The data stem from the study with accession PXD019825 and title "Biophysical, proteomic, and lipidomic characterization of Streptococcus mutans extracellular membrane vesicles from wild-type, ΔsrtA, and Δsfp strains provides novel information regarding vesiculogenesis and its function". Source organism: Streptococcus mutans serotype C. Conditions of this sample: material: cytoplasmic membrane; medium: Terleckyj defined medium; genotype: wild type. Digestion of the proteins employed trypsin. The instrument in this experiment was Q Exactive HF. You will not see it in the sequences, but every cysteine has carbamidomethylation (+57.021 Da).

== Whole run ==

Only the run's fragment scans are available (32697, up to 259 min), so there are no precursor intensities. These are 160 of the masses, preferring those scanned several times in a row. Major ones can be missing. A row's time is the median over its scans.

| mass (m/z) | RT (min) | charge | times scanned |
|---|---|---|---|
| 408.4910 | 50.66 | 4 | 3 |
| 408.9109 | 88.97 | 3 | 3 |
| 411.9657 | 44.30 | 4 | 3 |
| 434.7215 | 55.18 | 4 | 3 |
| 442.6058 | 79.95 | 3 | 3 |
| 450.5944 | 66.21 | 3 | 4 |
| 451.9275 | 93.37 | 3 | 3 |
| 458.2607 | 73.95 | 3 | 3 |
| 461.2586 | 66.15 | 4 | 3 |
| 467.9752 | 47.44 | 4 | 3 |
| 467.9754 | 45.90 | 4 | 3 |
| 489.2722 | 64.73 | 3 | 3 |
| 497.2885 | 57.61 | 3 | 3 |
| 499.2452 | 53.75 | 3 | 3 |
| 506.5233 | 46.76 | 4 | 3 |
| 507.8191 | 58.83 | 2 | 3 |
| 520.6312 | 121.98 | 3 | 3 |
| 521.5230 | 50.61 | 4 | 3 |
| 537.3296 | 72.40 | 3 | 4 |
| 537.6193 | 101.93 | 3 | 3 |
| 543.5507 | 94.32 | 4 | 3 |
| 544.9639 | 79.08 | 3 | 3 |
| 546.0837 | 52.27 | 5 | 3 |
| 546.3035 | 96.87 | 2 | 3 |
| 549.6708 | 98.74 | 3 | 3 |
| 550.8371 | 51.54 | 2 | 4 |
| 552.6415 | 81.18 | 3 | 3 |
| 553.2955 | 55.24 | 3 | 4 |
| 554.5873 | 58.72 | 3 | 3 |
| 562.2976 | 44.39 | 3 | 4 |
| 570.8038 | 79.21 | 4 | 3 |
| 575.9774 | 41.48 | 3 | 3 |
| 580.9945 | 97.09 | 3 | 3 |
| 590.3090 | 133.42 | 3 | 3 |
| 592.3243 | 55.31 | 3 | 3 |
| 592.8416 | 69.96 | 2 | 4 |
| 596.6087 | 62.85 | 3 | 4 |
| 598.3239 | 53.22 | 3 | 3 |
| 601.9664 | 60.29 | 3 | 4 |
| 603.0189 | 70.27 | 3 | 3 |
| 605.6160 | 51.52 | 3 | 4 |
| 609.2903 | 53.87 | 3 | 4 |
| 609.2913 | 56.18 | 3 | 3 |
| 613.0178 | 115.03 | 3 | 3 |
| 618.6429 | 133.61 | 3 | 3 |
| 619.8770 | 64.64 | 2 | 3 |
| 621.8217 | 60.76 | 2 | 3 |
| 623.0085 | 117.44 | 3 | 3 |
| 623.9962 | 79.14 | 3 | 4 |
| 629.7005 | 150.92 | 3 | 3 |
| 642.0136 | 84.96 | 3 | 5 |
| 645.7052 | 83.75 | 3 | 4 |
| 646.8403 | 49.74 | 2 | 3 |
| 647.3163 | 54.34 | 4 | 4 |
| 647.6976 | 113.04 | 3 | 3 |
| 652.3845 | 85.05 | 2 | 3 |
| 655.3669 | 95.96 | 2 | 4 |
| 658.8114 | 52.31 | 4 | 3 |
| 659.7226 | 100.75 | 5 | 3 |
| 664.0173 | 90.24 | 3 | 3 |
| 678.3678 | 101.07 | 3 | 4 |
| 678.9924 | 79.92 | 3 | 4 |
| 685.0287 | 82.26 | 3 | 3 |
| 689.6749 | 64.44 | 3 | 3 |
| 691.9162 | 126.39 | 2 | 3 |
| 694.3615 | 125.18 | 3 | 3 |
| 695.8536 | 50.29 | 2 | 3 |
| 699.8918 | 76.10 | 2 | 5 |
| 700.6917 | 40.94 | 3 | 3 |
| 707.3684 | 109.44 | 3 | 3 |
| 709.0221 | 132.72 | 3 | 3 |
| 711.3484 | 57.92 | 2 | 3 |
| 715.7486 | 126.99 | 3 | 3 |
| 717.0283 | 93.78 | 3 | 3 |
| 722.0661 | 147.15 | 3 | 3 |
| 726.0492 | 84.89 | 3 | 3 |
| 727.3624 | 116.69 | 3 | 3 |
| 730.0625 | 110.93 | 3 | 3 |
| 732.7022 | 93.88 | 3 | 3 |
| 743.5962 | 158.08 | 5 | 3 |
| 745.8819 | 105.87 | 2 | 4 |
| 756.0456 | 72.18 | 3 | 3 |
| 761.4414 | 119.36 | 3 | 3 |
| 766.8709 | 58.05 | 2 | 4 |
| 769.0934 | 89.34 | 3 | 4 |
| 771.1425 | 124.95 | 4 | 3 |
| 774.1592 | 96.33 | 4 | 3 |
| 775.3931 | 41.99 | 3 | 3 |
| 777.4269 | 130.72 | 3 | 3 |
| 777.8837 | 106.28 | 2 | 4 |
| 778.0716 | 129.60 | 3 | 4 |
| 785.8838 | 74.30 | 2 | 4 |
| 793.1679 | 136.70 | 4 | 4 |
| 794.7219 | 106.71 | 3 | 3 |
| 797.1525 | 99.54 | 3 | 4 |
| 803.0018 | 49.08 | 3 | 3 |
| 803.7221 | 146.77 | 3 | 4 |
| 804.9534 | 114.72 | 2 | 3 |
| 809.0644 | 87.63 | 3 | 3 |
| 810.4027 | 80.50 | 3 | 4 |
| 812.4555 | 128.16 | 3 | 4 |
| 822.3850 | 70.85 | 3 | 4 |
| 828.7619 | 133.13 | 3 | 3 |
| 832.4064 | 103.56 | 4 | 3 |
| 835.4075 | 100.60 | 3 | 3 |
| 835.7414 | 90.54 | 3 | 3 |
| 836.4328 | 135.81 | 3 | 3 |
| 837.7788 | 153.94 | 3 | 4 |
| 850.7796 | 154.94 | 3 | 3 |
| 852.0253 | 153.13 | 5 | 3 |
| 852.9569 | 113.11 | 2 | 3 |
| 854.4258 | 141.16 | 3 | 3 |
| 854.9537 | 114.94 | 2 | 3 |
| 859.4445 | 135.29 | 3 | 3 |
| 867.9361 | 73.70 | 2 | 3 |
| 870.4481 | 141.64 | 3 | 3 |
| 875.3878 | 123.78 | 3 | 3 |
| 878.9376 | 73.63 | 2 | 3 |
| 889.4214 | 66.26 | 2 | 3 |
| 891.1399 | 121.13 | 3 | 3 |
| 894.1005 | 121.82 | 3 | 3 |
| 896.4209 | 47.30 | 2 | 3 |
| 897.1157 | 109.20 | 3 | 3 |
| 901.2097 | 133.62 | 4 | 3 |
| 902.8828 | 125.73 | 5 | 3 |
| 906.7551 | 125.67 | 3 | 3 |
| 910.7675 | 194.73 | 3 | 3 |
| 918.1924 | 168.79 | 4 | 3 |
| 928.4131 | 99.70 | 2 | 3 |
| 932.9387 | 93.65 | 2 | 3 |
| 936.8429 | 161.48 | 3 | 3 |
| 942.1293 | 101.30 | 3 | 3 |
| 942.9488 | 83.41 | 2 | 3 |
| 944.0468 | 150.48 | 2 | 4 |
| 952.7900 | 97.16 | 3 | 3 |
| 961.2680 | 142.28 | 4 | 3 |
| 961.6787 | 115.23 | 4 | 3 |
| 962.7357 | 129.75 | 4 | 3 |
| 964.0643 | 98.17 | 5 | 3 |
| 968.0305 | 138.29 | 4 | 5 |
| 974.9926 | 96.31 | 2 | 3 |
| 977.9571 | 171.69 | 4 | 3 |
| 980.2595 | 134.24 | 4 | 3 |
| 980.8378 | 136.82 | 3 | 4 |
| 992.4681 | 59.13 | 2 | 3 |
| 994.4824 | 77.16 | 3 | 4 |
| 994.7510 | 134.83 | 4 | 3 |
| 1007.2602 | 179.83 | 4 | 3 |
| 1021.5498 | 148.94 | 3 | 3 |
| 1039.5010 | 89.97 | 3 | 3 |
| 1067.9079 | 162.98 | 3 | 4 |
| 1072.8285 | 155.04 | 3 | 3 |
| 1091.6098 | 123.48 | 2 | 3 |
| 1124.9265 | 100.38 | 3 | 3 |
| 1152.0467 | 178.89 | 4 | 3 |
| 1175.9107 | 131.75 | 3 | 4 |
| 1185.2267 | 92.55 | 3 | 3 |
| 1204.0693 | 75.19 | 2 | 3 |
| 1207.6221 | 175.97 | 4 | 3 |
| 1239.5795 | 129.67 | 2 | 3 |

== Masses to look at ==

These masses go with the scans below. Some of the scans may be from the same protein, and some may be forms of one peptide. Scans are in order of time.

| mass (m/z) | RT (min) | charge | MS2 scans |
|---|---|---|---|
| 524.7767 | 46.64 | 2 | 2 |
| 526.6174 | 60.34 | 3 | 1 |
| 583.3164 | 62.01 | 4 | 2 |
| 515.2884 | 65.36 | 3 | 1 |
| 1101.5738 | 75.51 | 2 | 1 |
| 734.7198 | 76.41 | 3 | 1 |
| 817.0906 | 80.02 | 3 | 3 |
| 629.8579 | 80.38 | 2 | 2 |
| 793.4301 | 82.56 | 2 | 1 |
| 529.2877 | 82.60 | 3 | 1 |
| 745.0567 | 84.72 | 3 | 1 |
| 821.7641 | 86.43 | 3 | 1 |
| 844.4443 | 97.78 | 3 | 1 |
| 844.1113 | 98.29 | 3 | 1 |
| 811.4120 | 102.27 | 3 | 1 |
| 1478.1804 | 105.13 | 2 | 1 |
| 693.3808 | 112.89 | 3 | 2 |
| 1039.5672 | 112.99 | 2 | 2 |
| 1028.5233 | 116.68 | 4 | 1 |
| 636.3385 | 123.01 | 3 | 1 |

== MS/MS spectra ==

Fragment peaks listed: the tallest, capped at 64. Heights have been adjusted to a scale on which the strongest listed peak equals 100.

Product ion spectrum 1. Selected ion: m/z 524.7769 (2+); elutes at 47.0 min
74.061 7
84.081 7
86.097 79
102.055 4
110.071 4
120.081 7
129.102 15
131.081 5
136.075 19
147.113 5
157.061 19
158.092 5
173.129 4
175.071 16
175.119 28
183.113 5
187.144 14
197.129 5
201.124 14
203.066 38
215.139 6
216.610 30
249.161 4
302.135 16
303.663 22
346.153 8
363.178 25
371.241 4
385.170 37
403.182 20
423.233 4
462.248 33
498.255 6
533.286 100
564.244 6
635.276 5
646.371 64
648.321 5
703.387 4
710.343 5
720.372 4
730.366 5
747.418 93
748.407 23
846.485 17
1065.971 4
Putative peptide: SDVTIAVGMR
Confidence in the match: 99%
Matched peaks:
mz,ion
175.119,y1
363.178,y3
462.248,y4
533.286,y5
646.371,y6
747.418,y7
846.485,y8
203.066,b2
302.135,b3
403.182,b4
158.092,y1-NH3
346.153,y3-NH3
385.170,b4-H2O
498.255,b5-H2O
175.071,a2
173.129,VT-CO internal
183.113,VT-H2O internal
187.144,TI-CO internal
197.129,TI-H2O internal
201.124,VT internal
215.139,TI internal
74.061,T immonium
86.097,L/I immonium

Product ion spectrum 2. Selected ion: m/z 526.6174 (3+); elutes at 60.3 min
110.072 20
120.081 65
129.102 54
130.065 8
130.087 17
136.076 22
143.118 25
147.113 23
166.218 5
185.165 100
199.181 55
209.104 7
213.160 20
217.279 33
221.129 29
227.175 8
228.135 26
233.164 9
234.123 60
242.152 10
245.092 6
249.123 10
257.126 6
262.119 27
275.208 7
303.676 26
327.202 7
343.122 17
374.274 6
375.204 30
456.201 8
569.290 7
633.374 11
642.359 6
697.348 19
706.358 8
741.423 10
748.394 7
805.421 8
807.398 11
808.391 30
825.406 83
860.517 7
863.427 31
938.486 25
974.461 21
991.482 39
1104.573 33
Putative peptide: VINFLQDDMQVKK
Confidence in the match: 99%
Matched peaks:
mz,ion
147.113,y1
275.208,y2
374.274,y3
633.374,y5
748.394,y6
863.427,y7
991.482,y8
1104.573,y9
213.160,b2
327.202,b3
129.102,y1-H2O
130.087,y1-NH3
974.461,y8-NH3
185.165,a2
375.204,INF internal
120.081,F immonium

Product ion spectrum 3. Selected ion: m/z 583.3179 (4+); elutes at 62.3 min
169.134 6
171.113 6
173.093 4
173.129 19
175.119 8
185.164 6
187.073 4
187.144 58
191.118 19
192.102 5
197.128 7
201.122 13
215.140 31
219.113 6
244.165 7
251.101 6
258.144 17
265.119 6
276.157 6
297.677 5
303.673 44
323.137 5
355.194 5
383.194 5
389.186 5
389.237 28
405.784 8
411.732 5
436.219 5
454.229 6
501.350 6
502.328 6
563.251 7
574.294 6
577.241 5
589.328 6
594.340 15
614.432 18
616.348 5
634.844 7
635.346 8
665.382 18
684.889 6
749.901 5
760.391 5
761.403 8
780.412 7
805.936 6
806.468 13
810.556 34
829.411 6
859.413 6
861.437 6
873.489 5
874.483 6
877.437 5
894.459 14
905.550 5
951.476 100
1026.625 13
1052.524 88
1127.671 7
Putative peptide: KEIAFSNSYYTSEPVLVVRK
Confidence in the match: 90%
Matched peaks:
mz,ion
501.350,y4
614.432,y5
810.556,y7
405.784,y7²⁺
1026.625,y9
1127.671,y10
258.144,b2
589.328,b5
877.437,b8

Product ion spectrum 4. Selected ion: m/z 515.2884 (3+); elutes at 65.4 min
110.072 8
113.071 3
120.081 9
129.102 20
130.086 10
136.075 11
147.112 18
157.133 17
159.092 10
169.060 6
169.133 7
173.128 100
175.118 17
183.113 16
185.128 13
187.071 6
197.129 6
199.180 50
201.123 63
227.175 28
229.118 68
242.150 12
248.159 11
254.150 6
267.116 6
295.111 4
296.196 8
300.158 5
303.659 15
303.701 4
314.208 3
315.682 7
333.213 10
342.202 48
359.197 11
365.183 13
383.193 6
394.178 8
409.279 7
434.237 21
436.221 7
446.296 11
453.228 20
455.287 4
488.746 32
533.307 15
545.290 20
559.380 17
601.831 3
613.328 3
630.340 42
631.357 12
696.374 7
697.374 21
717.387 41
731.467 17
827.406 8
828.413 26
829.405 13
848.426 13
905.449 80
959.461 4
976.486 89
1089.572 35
Putative peptide: IDLIIAGMSPTKER
Confidence in the match: 99%
Matched peaks:
mz,ion
175.118,y1
533.307,y4
315.682,y5²⁺
717.387,y6
359.197,y6²⁺
848.426,y7
905.449,y8
453.228,y8²⁺
976.486,y9
488.746,y9²⁺
1089.572,y10
545.290,y10²⁺
601.831,y11²⁺
229.118,b2
342.202,b3
455.287,b4
613.328,y5-NH3
959.461,y9-NH3
201.123,a2
314.208,a3
157.133,IA-CO internal
185.128,IA internal
199.180,LI-CO internal
227.175,LI internal
242.150,IAG internal

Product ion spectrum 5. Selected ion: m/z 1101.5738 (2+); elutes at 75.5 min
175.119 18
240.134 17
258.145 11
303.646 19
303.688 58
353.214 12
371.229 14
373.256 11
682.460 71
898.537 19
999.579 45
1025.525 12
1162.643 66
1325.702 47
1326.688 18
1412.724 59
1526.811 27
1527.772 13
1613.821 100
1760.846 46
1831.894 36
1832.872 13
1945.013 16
Relative to scan 3, this peptide measures about 128.11 Da lighter. Recurring here: scan 3's b2. Shifted by that mass: scan 3's y7 to 682.460 (y6 here), y9 to 898.537 (y8 here), y10 to 999.579 (y9 here).
Putative peptide: KEIAFSNSYYTSEPVLVVR
Confidence in the match: 98%
Matched peaks:
mz,ion
175.119,y1
373.256,y3
682.460,y6
898.537,y8
999.579,y9
1162.643,y10
1325.702,y11
1412.724,y12
1526.811,y13
1613.821,y14
1831.894,y16
1945.013,y17
258.145,b2
371.229,b3
240.134,b2-H2O
353.214,b3-H2O

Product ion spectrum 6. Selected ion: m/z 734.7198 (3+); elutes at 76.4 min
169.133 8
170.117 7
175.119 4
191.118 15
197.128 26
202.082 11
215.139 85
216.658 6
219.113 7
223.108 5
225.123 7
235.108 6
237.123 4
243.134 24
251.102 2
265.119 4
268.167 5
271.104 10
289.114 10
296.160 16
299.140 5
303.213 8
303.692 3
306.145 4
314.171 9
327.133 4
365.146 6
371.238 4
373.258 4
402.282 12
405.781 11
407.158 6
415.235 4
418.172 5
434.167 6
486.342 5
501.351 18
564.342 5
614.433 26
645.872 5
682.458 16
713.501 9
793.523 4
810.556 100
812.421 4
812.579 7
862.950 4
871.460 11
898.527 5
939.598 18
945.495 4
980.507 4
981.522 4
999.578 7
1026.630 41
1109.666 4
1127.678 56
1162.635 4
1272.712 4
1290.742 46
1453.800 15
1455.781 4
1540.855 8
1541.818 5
Compared with scan 3, the neutral mass is about 128.10 Da lighter. The peaks in common include scan 3's y4, y5, y7, y7²⁺, y9 and y10.
Putative peptide: EIAFSNSYYTSEPVLVVRK
Confidence in the match: 99%
Matched peaks:
mz,ion
303.213,y2
402.282,y3
501.351,y4
614.433,y5
713.501,y6
810.556,y7
405.781,y7²⁺
939.598,y8
1026.630,y9
1127.678,y10
564.342,y10²⁺
1290.742,y11
645.872,y11²⁺
1453.800,y12
871.460,y15²⁺
980.507,y17²⁺
243.134,b2
314.171,b3
793.523,y7-NH3
1109.666,y10-H2O
862.950,y15-NH3²⁺
225.123,b2-H2O
296.160,b3-H2O
215.139,a2
169.133,PV-CO internal
191.118,AF-CO internal
197.128,PV internal
202.082,SN internal
219.113,AF internal
223.108,SY-CO internal
235.108,FS internal
237.123,YT-CO internal
251.102,SY internal
265.119,YT internal
271.104,SNS-H2O internal
289.114,SNS internal
299.140,YY-CO internal
306.145,AFS internal
327.133,YY internal
365.146,NSY internal

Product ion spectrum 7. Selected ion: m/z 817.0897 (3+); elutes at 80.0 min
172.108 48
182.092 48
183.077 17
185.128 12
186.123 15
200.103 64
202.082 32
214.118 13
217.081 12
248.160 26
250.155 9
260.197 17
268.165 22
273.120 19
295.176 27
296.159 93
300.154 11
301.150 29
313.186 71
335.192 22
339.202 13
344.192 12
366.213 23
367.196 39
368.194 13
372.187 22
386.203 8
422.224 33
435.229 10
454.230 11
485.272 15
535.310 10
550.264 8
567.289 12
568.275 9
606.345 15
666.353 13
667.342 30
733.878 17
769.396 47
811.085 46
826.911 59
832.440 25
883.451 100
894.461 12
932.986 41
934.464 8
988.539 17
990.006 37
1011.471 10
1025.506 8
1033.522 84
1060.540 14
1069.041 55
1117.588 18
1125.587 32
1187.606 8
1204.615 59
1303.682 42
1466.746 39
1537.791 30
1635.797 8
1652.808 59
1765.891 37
Putative peptide: QALASNVIDAYVSERPEALSSTK
Confidence in the match: 99%
Matched peaks:
mz,ion
248.160,y2
335.192,y3
422.224,y4
535.310,y5
606.345,y6
368.194,y7²⁺
832.440,y8
988.539,y9
1117.588,y10
1204.615,y11
1303.682,y12
1466.746,y13
733.878,y13²⁺
1537.791,y14
769.396,y14²⁺
1652.808,y15
826.911,y15²⁺
1765.891,y16
883.451,y16²⁺
932.986,y17²⁺
990.006,y18²⁺
1033.522,y19²⁺
1069.041,y20²⁺
1125.587,y21²⁺
200.103,b2
313.186,b3
1635.797,y15-NH3
182.092,b2-H2O
183.077,b2-NH3
295.176,b3-H2O
296.159,b3-NH3
366.213,b4-H2O
367.196,b4-NH3
454.230,b5-NH3
567.289,b6-H2O
568.275,b6-NH3
666.353,b7-H2O
667.342,b7-NH3
894.461,b9-H2O
172.108,a2
811.085,prec-H2O³⁺
185.128,AL internal
186.123,NV-CO internal
202.082,SN internal
214.118,NV internal
217.081,SE internal
273.120,ASN internal
300.154,IDA internal
301.150,SNV internal
372.187,ASNV internal
386.203,LASN internal

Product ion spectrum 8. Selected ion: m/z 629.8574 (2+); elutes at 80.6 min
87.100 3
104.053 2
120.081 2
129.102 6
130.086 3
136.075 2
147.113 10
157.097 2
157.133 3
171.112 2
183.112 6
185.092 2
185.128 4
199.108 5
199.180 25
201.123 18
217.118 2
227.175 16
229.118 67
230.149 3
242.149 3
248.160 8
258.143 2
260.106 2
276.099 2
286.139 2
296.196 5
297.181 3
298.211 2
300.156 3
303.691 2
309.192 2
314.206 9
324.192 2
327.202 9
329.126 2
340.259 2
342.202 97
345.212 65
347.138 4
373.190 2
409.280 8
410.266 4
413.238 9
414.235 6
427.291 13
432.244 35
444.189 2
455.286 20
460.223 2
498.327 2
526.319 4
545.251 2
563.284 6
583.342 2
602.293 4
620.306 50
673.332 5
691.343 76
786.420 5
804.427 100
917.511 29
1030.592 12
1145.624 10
Relative to scan 4, the neutral mass is about 285.14 Da lighter. Shared peaks include that scan's b2, b3 and b4. Shifted by that mass: scan 4's y4 to 248.160 (y2 here), y6 to 432.244 (y4 here), y7 to 563.284 (y5 here), y8 to 620.306 (y6 here), y9 to 691.343 (y7 here).
Putative peptide: IDLIIAGMSPTK
Confidence in the match: 99%
Matched peaks:
mz,ion
147.113,y1
248.160,y2
345.212,y3
432.244,y4
563.284,y5
620.306,y6
691.343,y7
804.427,y8
917.511,y9
1030.592,y10
1145.624,y11
229.118,b2
342.202,b3
455.286,b4
129.102,y1-H2O
130.086,y1-NH3
230.149,y2-H2O
327.202,y3-H2O
414.235,y4-H2O
602.293,y6-H2O
673.332,y7-H2O
786.420,y8-H2O
324.192,b3-H2O
201.123,a2
314.206,a3
427.291,a4
157.097,SP-CO internal
157.133,IA-CO internal
171.112,PT-CO internal
185.092,SP internal
185.128,IA internal
199.108,PT internal
199.180,LI-CO internal
227.175,LI internal
242.149,IAG internal
260.106,AGM internal
276.099,GMS internal
286.139,SPT internal
298.211,IIA internal
340.259,LII internal
347.138,AGMS internal
373.190,IAGM internal
104.053,M immonium

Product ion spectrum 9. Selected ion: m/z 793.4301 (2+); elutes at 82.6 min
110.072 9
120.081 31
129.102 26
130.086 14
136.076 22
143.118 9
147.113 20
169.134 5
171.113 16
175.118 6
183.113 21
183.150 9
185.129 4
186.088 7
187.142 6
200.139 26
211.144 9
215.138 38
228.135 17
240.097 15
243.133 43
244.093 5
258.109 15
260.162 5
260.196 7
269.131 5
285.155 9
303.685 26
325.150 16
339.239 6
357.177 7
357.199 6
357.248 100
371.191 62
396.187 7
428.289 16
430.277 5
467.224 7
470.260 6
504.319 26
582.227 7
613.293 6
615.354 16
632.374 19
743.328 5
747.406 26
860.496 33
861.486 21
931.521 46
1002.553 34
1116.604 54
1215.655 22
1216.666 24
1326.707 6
Putative peptide: IEQVNAALDQFPLK
Confidence in the match: 99%
Matched peaks:
mz,ion
147.113,y1
260.196,y2
357.248,y3
504.319,y4
632.374,y5
747.406,y6
860.496,y7
931.521,y8
1002.553,y9
1116.604,y10
1215.655,y11
243.133,b2
371.191,b3
470.260,b4
129.102,y1-H2O
130.086,y1-NH3
339.239,y3-H2O
615.354,y5-NH3
1326.707,y12-NH3
215.138,a2
183.150,PL-CO internal
185.129,AL internal
186.088,NA internal
200.139,QV-CO internal
211.144,PL internal
228.135,QV internal
240.097,EQ-H2O internal
244.093,DQ internal
258.109,EQ internal
285.155,VNA internal
357.177,EQV internal
120.081,F immonium
1216.666,y11 iso1

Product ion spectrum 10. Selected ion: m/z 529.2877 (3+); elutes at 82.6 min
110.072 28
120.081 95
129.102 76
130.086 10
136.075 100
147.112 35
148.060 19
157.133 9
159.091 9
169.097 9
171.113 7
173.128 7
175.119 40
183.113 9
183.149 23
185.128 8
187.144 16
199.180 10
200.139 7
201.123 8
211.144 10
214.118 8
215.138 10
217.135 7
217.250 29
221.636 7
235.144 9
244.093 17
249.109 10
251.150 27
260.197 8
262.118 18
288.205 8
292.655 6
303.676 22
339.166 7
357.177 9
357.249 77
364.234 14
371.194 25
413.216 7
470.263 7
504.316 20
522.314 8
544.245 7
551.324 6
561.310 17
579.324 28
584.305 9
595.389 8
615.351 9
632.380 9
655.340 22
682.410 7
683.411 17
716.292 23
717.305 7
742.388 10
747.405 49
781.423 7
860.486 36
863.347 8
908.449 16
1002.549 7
Same neutral mass as scan 9, at another charge and at about the same time. Shared peaks include that scan's y1, y2, y3, y4, y5, y6, y7 and y9.
Putative peptide: IEQVNAALDQFPLK
Confidence in the match: 90%
Matched peaks:
mz,ion
147.112,y1
260.197,y2
357.249,y3
504.316,y4
632.380,y5
747.405,y6
860.486,y7
1002.549,y9
371.194,b3
470.263,b4
584.305,b5
655.340,b6
129.102,y1-H2O
130.086,y1-NH3
615.351,y5-NH3
215.138,a2
339.166,EQV-H2O internal
357.177,EQV internal
413.216,QVNA internal
120.081,F immonium

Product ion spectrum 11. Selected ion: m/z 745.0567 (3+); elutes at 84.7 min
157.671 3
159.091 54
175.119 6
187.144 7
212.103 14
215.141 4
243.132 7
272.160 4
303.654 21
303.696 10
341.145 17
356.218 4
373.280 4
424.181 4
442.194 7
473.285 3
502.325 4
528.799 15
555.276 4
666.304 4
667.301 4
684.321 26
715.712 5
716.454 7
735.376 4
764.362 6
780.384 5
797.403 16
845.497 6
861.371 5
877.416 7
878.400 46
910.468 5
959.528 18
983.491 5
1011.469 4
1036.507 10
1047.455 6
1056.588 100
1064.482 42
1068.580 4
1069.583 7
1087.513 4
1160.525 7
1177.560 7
Putative peptide: KAYNETGNWLPNETLEIIK
Confidence in the match: 99%
Matched peaks:
mz,ion
373.280,y3
187.144,y3²⁺
502.325,y4
716.454,y6
845.497,y7
959.528,y8
1056.588,y9
528.799,y9²⁺
303.654,b5²⁺
764.362,b7
878.400,b8
1064.482,b9
1177.560,b10
861.371,b8-NH3
1047.455,b9-NH3
1160.525,b10-NH3
212.103,PN internal
215.141,TL internal
243.132,LE internal
341.145,PNE internal
356.218,LEI internal
442.194,PNET internal
555.276,PNETL internal
684.321,PNETLE internal
159.091,W immonium

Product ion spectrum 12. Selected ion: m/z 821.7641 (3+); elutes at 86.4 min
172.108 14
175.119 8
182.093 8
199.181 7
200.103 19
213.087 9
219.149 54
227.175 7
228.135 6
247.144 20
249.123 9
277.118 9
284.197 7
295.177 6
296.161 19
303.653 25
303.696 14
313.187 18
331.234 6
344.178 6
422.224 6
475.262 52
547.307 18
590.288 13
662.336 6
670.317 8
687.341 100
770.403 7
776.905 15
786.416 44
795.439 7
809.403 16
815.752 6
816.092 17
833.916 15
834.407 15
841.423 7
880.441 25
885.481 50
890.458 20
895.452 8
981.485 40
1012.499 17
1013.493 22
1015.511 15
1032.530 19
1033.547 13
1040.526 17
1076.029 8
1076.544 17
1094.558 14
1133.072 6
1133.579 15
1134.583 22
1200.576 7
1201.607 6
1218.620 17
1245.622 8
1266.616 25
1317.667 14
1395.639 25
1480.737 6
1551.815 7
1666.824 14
Putative peptide: QALASNVIDAYVSERPE[+14.0157]ALSSTK
Confidence in the match: 20%
Lower-ranked matches: QALASNVIDAYVSE[+14.0157]RPEALSSTK, probability 15%
Matched peaks for the first candidate:
mz,ion
422.224,y4
1218.620,y11
1480.737,y13
1551.815,y14
1666.824,y15
833.916,y15²⁺
890.458,y16²⁺
1040.526,y19²⁺
1076.029,y20²⁺
200.103,b2
313.187,b3
809.403,b15²⁺
1201.607,y11-NH3
182.093,b2-H2O
295.177,b3-H2O
296.161,b3-NH3
895.452,b9-NH3
172.108,a2
815.752,prec-H2O³⁺
816.092,prec-NH3³⁺

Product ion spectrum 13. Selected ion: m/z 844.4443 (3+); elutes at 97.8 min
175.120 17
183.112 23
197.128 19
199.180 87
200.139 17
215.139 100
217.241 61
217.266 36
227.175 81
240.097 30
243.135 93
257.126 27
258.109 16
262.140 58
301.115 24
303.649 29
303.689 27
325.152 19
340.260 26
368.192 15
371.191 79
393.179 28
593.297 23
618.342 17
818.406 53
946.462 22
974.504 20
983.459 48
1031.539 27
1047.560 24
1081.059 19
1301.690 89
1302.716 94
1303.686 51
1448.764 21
Putative peptide: IEQVNAALDQ[+0.9840]FPLKEQISLMDK
Confidence in the match: 55%
Lower-ranked matches: IEQVN[+0.9840]AALDQFPLKEQISLMDK, probability 20%; IEQVNAALDQFPLKEQISLMDK as its M+1 isotope, probability 5%
Matched peaks for the first candidate:
mz,ion
262.140,y2
393.179,y3
593.297,y5
1301.690,y11
1448.764,y12
974.504,y17²⁺
1031.539,y18²⁺
1081.059,y19²⁺
243.135,b2
371.191,b3
946.462,y8-NH3
215.139,a2
240.097,EQ-H2O internal
257.126,NAA internal
258.109,EQ internal

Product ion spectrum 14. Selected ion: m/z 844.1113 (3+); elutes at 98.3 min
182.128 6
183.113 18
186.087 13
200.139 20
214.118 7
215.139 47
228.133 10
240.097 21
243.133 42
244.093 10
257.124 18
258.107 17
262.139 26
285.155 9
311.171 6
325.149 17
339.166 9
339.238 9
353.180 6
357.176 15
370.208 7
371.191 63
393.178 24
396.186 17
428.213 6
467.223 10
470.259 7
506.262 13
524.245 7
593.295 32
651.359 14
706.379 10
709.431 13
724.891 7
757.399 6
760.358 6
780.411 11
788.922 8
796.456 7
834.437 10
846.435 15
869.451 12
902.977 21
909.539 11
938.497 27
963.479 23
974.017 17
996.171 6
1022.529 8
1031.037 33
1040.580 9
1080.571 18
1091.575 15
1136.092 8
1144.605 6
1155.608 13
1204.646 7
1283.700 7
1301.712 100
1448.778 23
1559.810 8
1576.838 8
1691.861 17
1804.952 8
Relative to scan 9, this peptide measures about 944.47 Da heavier. Recurring here: scan 9's b2, b3 and b4. Shifted by that mass: that scan's y1 to 1091.575 (y9 here), y3 to 1301.712 (y11 here), y4 to 1448.778 (y12 here), y5 to 1576.838 (y13 here), y6 to 1691.861 (y14 here).
Putative peptide: IEQVNAALDQFPLKEQISLMDK
Confidence in the match: 99%
Matched peaks:
mz,ion
262.139,y2
393.178,y3
506.262,y4
593.295,y5
706.379,y6
834.437,y7
963.479,y8
1091.575,y9
1301.712,y11
651.359,y11²⁺
1448.778,y12
724.891,y12²⁺
1576.838,y13
788.922,y13²⁺
1691.861,y14
846.435,y14²⁺
1804.952,y15
902.977,y15²⁺
938.497,y16²⁺
974.017,y17²⁺
1031.037,y18²⁺
1080.571,y19²⁺
1144.605,y20²⁺
243.133,b2
371.191,b3
470.259,b4
1283.700,y11-H2O
1559.810,y13-NH3
780.411,y13-NH3²⁺
1022.529,y18-NH3²⁺
1136.092,y20-NH3²⁺
353.180,b3-H2O
215.139,a2
186.087,NA internal
200.139,QV-CO internal
214.118,VN internal
228.133,QV internal
240.097,EQ-H2O internal
244.093,DQ internal
257.124,NAA internal
258.107,EQ internal
285.155,VNA internal
339.166,EQV-H2O internal
339.238,PLK internal
357.176,EQV internal
370.208,NAAL internal
428.213,ALDQ internal

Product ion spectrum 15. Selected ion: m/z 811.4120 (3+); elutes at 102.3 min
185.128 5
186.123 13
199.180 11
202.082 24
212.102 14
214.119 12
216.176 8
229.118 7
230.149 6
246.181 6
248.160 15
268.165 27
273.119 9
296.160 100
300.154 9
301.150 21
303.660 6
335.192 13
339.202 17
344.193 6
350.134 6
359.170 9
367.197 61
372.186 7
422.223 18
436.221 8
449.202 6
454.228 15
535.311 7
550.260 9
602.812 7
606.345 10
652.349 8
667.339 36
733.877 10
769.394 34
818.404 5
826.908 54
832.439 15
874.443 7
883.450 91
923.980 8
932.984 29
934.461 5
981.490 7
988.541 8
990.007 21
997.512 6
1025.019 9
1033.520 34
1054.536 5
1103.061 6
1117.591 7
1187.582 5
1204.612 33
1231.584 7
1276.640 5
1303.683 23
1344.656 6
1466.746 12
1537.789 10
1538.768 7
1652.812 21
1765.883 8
Against scan 7, this peptide measures about 17.03 Da lighter. Shared peaks include that scan's y14²⁺, y15, y15²⁺, y16, y16²⁺, y17²⁺, y18²⁺ and y19²⁺. Moved by the same mass: that scan's b3 to 296.160.
Putative peptide: [-17.0265]-QALASNVIDAYVSERPEALSSTK
Confidence in the match: 99%
Matched peaks:
mz,ion
248.160,y2
335.192,y3
422.223,y4
535.311,y5
606.345,y6
832.439,y8
988.541,y9
1117.591,y10
1204.612,y11
602.812,y11²⁺
1303.683,y12
652.349,y12²⁺
1466.746,y13
733.877,y13²⁺
1537.789,y14
769.394,y14²⁺
1652.812,y15
826.908,y15²⁺
1765.883,y16
883.450,y16²⁺
932.984,y17²⁺
990.007,y18²⁺
1033.520,y19²⁺
296.160,b3
367.197,b4
454.228,b5
667.339,b7
230.149,y2-H2O
1187.582,y11-NH3
874.443,y16-H2O²⁺
923.980,y17-H2O²⁺
981.490,y18-NH3²⁺
436.221,b5-H2O
550.260,b6-H2O
268.165,a3
339.202,a4
185.128,AL internal
186.123,NV-CO internal
202.082,SN internal
214.119,NV internal
229.118,ID internal
273.119,ASN internal
300.154,IDA internal
301.150,SNV internal
350.134,DAY internal
372.186,ASNV internal
449.202,DAYV internal

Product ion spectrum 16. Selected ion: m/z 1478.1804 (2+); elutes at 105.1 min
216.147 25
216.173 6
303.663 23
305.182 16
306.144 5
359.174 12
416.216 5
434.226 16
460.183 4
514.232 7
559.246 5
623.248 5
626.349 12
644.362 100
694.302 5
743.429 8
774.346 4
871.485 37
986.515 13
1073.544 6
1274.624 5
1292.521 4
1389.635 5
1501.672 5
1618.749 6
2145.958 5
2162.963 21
Putative peptide: VGMEAAYAPFNWTQDNSSN[+0.9840]GAVPIEGTK
Confidence in the match: 90%
Matched peaks:
mz,ion
305.182,y3
434.226,y4
644.362,y6
743.429,y7
871.485,y9
986.515,y10
1073.544,y11
1274.624,y13
1389.635,y14
1618.749,y16
2162.963,y20
559.246,b6
416.216,y4-H2O
626.349,y6-H2O
2145.958,y20-NH3
306.144,AAY internal

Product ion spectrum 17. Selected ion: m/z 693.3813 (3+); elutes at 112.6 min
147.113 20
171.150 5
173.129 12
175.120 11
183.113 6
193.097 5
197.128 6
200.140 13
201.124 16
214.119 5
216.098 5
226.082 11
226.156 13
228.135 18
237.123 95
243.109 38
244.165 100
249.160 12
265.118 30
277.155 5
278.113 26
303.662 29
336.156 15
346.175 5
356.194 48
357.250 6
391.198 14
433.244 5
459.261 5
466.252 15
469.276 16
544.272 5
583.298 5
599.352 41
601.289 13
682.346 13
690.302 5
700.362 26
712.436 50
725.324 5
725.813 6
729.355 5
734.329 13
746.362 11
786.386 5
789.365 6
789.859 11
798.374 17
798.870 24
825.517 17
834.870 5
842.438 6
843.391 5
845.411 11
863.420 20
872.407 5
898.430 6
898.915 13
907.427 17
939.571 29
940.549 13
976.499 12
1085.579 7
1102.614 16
Putative peptide: VTSQQGVYLYNLINQIPK
Confidence in the match: 99%
Matched peaks:
mz,ion
147.113,y1
244.165,y2
357.250,y3
599.352,y5
712.436,y6
825.517,y7
939.571,y8
1102.614,y9
201.124,b2
544.272,b5
601.289,b6
700.362,b7
863.420,b8
976.499,b9
226.156,y2-H2O
183.113,b2-H2O
682.346,b7-H2O
845.411,b8-H2O
173.129,a2
356.194,INQ internal
391.198,LYN internal
433.244,GVYL internal
469.276,LINQ internal

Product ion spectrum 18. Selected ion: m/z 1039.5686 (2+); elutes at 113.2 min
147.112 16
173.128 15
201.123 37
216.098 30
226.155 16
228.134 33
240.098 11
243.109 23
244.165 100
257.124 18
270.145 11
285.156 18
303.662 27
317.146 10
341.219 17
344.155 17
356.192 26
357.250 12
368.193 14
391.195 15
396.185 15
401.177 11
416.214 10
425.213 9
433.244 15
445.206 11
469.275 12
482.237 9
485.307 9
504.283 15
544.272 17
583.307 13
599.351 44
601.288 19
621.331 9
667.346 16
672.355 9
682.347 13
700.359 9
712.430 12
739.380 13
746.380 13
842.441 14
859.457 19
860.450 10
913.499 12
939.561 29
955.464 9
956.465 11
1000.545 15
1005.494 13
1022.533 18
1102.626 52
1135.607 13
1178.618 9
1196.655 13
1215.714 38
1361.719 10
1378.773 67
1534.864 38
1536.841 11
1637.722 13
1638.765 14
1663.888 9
The same neutral mass as scan 17, at another charge. Recurring here: scan 17's b7, y1, y2, y3, y5, y6, y8 and y9.
Putative peptide: VTSQQGVYLYNLINQIPK
Confidence in the match: 99%
Matched peaks:
mz,ion
147.112,y1
244.165,y2
357.250,y3
485.307,y4
599.351,y5
712.430,y6
939.561,y8
1102.626,y9
1215.714,y10
1378.773,y11
1534.864,y13
201.123,b2
416.214,b4
544.272,b5
601.288,b6
700.359,b7
226.155,y2-H2O
270.145,b3-H2O
682.347,b7-H2O
173.128,a2
216.098,SQ internal
228.134,NL internal
243.109,NQ internal
257.124,QQ internal
285.156,QGV internal
317.146,TSQ internal
341.219,NLI internal
344.155,SQQ internal
356.192,INQ internal
391.195,LYN internal
401.177,SQQG internal
433.244,GVYL internal
445.206,TSQQ internal
469.275,LINQ internal
504.283,LYNL internal

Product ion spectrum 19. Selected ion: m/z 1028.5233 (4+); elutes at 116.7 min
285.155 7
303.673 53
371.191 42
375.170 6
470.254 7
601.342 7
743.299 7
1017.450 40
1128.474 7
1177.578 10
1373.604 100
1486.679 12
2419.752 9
Putative peptide: IEQVNAALDQFPLKEQISLMDKIIPMQPSQNNSDQK
Confidence in the match: 60%
Matched peaks:
mz,ion
1017.450,y9
1373.604,y12
1486.679,y13
371.191,b3
470.254,b4
1128.474,y10-NH3
285.155,VNA internal

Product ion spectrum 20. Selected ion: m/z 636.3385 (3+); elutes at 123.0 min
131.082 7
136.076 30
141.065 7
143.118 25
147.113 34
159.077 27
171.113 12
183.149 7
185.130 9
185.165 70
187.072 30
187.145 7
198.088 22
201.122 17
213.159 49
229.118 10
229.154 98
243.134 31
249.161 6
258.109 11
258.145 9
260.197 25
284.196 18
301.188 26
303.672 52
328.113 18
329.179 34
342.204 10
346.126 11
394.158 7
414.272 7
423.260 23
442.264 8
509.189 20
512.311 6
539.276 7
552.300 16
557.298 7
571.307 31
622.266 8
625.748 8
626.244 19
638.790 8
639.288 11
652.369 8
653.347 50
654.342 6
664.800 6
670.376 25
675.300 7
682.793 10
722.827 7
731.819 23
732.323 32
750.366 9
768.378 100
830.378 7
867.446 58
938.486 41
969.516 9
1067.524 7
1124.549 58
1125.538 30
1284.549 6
Putative peptide: no peptide assigned

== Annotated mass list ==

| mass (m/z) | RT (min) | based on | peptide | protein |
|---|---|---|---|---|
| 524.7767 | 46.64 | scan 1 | SDVTIAVGMR | ABC transporter substrate-binding protein/permease (A0AAX1K1S9) |
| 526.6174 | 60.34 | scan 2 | VINFLQDDMQVKK | icd |
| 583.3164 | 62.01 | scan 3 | KEIAFSNSYYTSEPVLVVRK | ABC transporter substrate-binding protein/permease (A0AAX1K1S9) |
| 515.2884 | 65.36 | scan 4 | IDLIIAGMSPTKER | ABC transporter substrate-binding protein/permease (A0AAX1K1S9) |
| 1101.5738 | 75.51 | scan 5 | KEIAFSNSYYTSEPVLVVR | ABC transporter substrate-binding protein/permease (A0AAX1K1S9) |
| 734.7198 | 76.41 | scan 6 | EIAFSNSYYTSEPVLVVRK | ABC transporter substrate-binding protein/permease (A0AAX1K1S9) |
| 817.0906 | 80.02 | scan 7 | QALASNVIDAYVSERPEALSSTK | ABC transporter substrate-binding protein/permease (A0AAX1K1S9) |
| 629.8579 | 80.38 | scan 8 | IDLIIAGMSPTK | ABC transporter substrate-binding protein/permease (A0AAX1K1S9) |
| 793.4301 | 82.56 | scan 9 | IEQVNAALDQFPLK | ABC transporter substrate-binding protein/permease (A0AAX1K1S9) |
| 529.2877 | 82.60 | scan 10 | IEQVNAALDQFPLK | ABC transporter substrate-binding protein/permease (A0AAX1K1S9) |
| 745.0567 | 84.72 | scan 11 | KAYNETGNWLPNETLEIIK | icd |
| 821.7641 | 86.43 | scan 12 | QALASNVIDAYVSERPE[+14.0157]ALSSTK (only a guess) | ABC transporter substrate-binding protein/permease (A0AAX1K1S9), if the peptide is right |
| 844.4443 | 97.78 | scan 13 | IEQVNAALDQ[+0.9840]FPLKEQISLMDK (uncertain) | ABC transporter substrate-binding protein/permease (A0AAX1K1S9), if the peptide is right |
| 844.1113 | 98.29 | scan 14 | IEQVNAALDQFPLKEQISLMDK | ABC transporter substrate-binding protein/permease (A0AAX1K1S9) |
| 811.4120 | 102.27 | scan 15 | [-17.0265]-QALASNVIDAYVSERPEALSSTK | ABC transporter substrate-binding protein/permease (A0AAX1K1S9) |
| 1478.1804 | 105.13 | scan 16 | VGMEAAYAPFNWTQDNSSN[+0.9840]GAVPIEGTK | ABC transporter substrate-binding protein/permease (A0AAX1K1S9) |
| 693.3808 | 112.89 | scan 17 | VTSQQGVYLYNLINQIPK | ABC transporter substrate-binding protein/permease (A0AAX1K1S9) |
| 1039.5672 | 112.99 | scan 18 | VTSQQGVYLYNLINQIPK | ABC transporter substrate-binding protein/permease (A0AAX1K1S9) |
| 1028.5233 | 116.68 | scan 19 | IEQVNAALDQFPLKEQISLMDKIIPMQPSQNNSDQK (uncertain) | ABC transporter substrate-binding protein/permease (A0AAX1K1S9), if the peptide is right |
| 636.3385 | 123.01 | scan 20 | not assigned | - |

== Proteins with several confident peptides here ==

- Scans 1, 3, 4, 5, 6, 7, 8, 9, 10, 14, 15, 16, 17 and 18: 11 peptides of ABC transporter substrate-binding protein/permease (IGS65_006610, A0AAX1K1S9). These scans cover residues 30-57, 98-111, 113-132, 150-167, 182-204, 223-232 and 238-259 of its 517 residues. Scans 12, 13 and 19 may belong here too.
- Scans 2 and 11: 2 peptides of Isocitrate dehydrogenase [NADP] (icd, Q59940). These scans cover residues 64-82 and 164-176 of its 393 residues.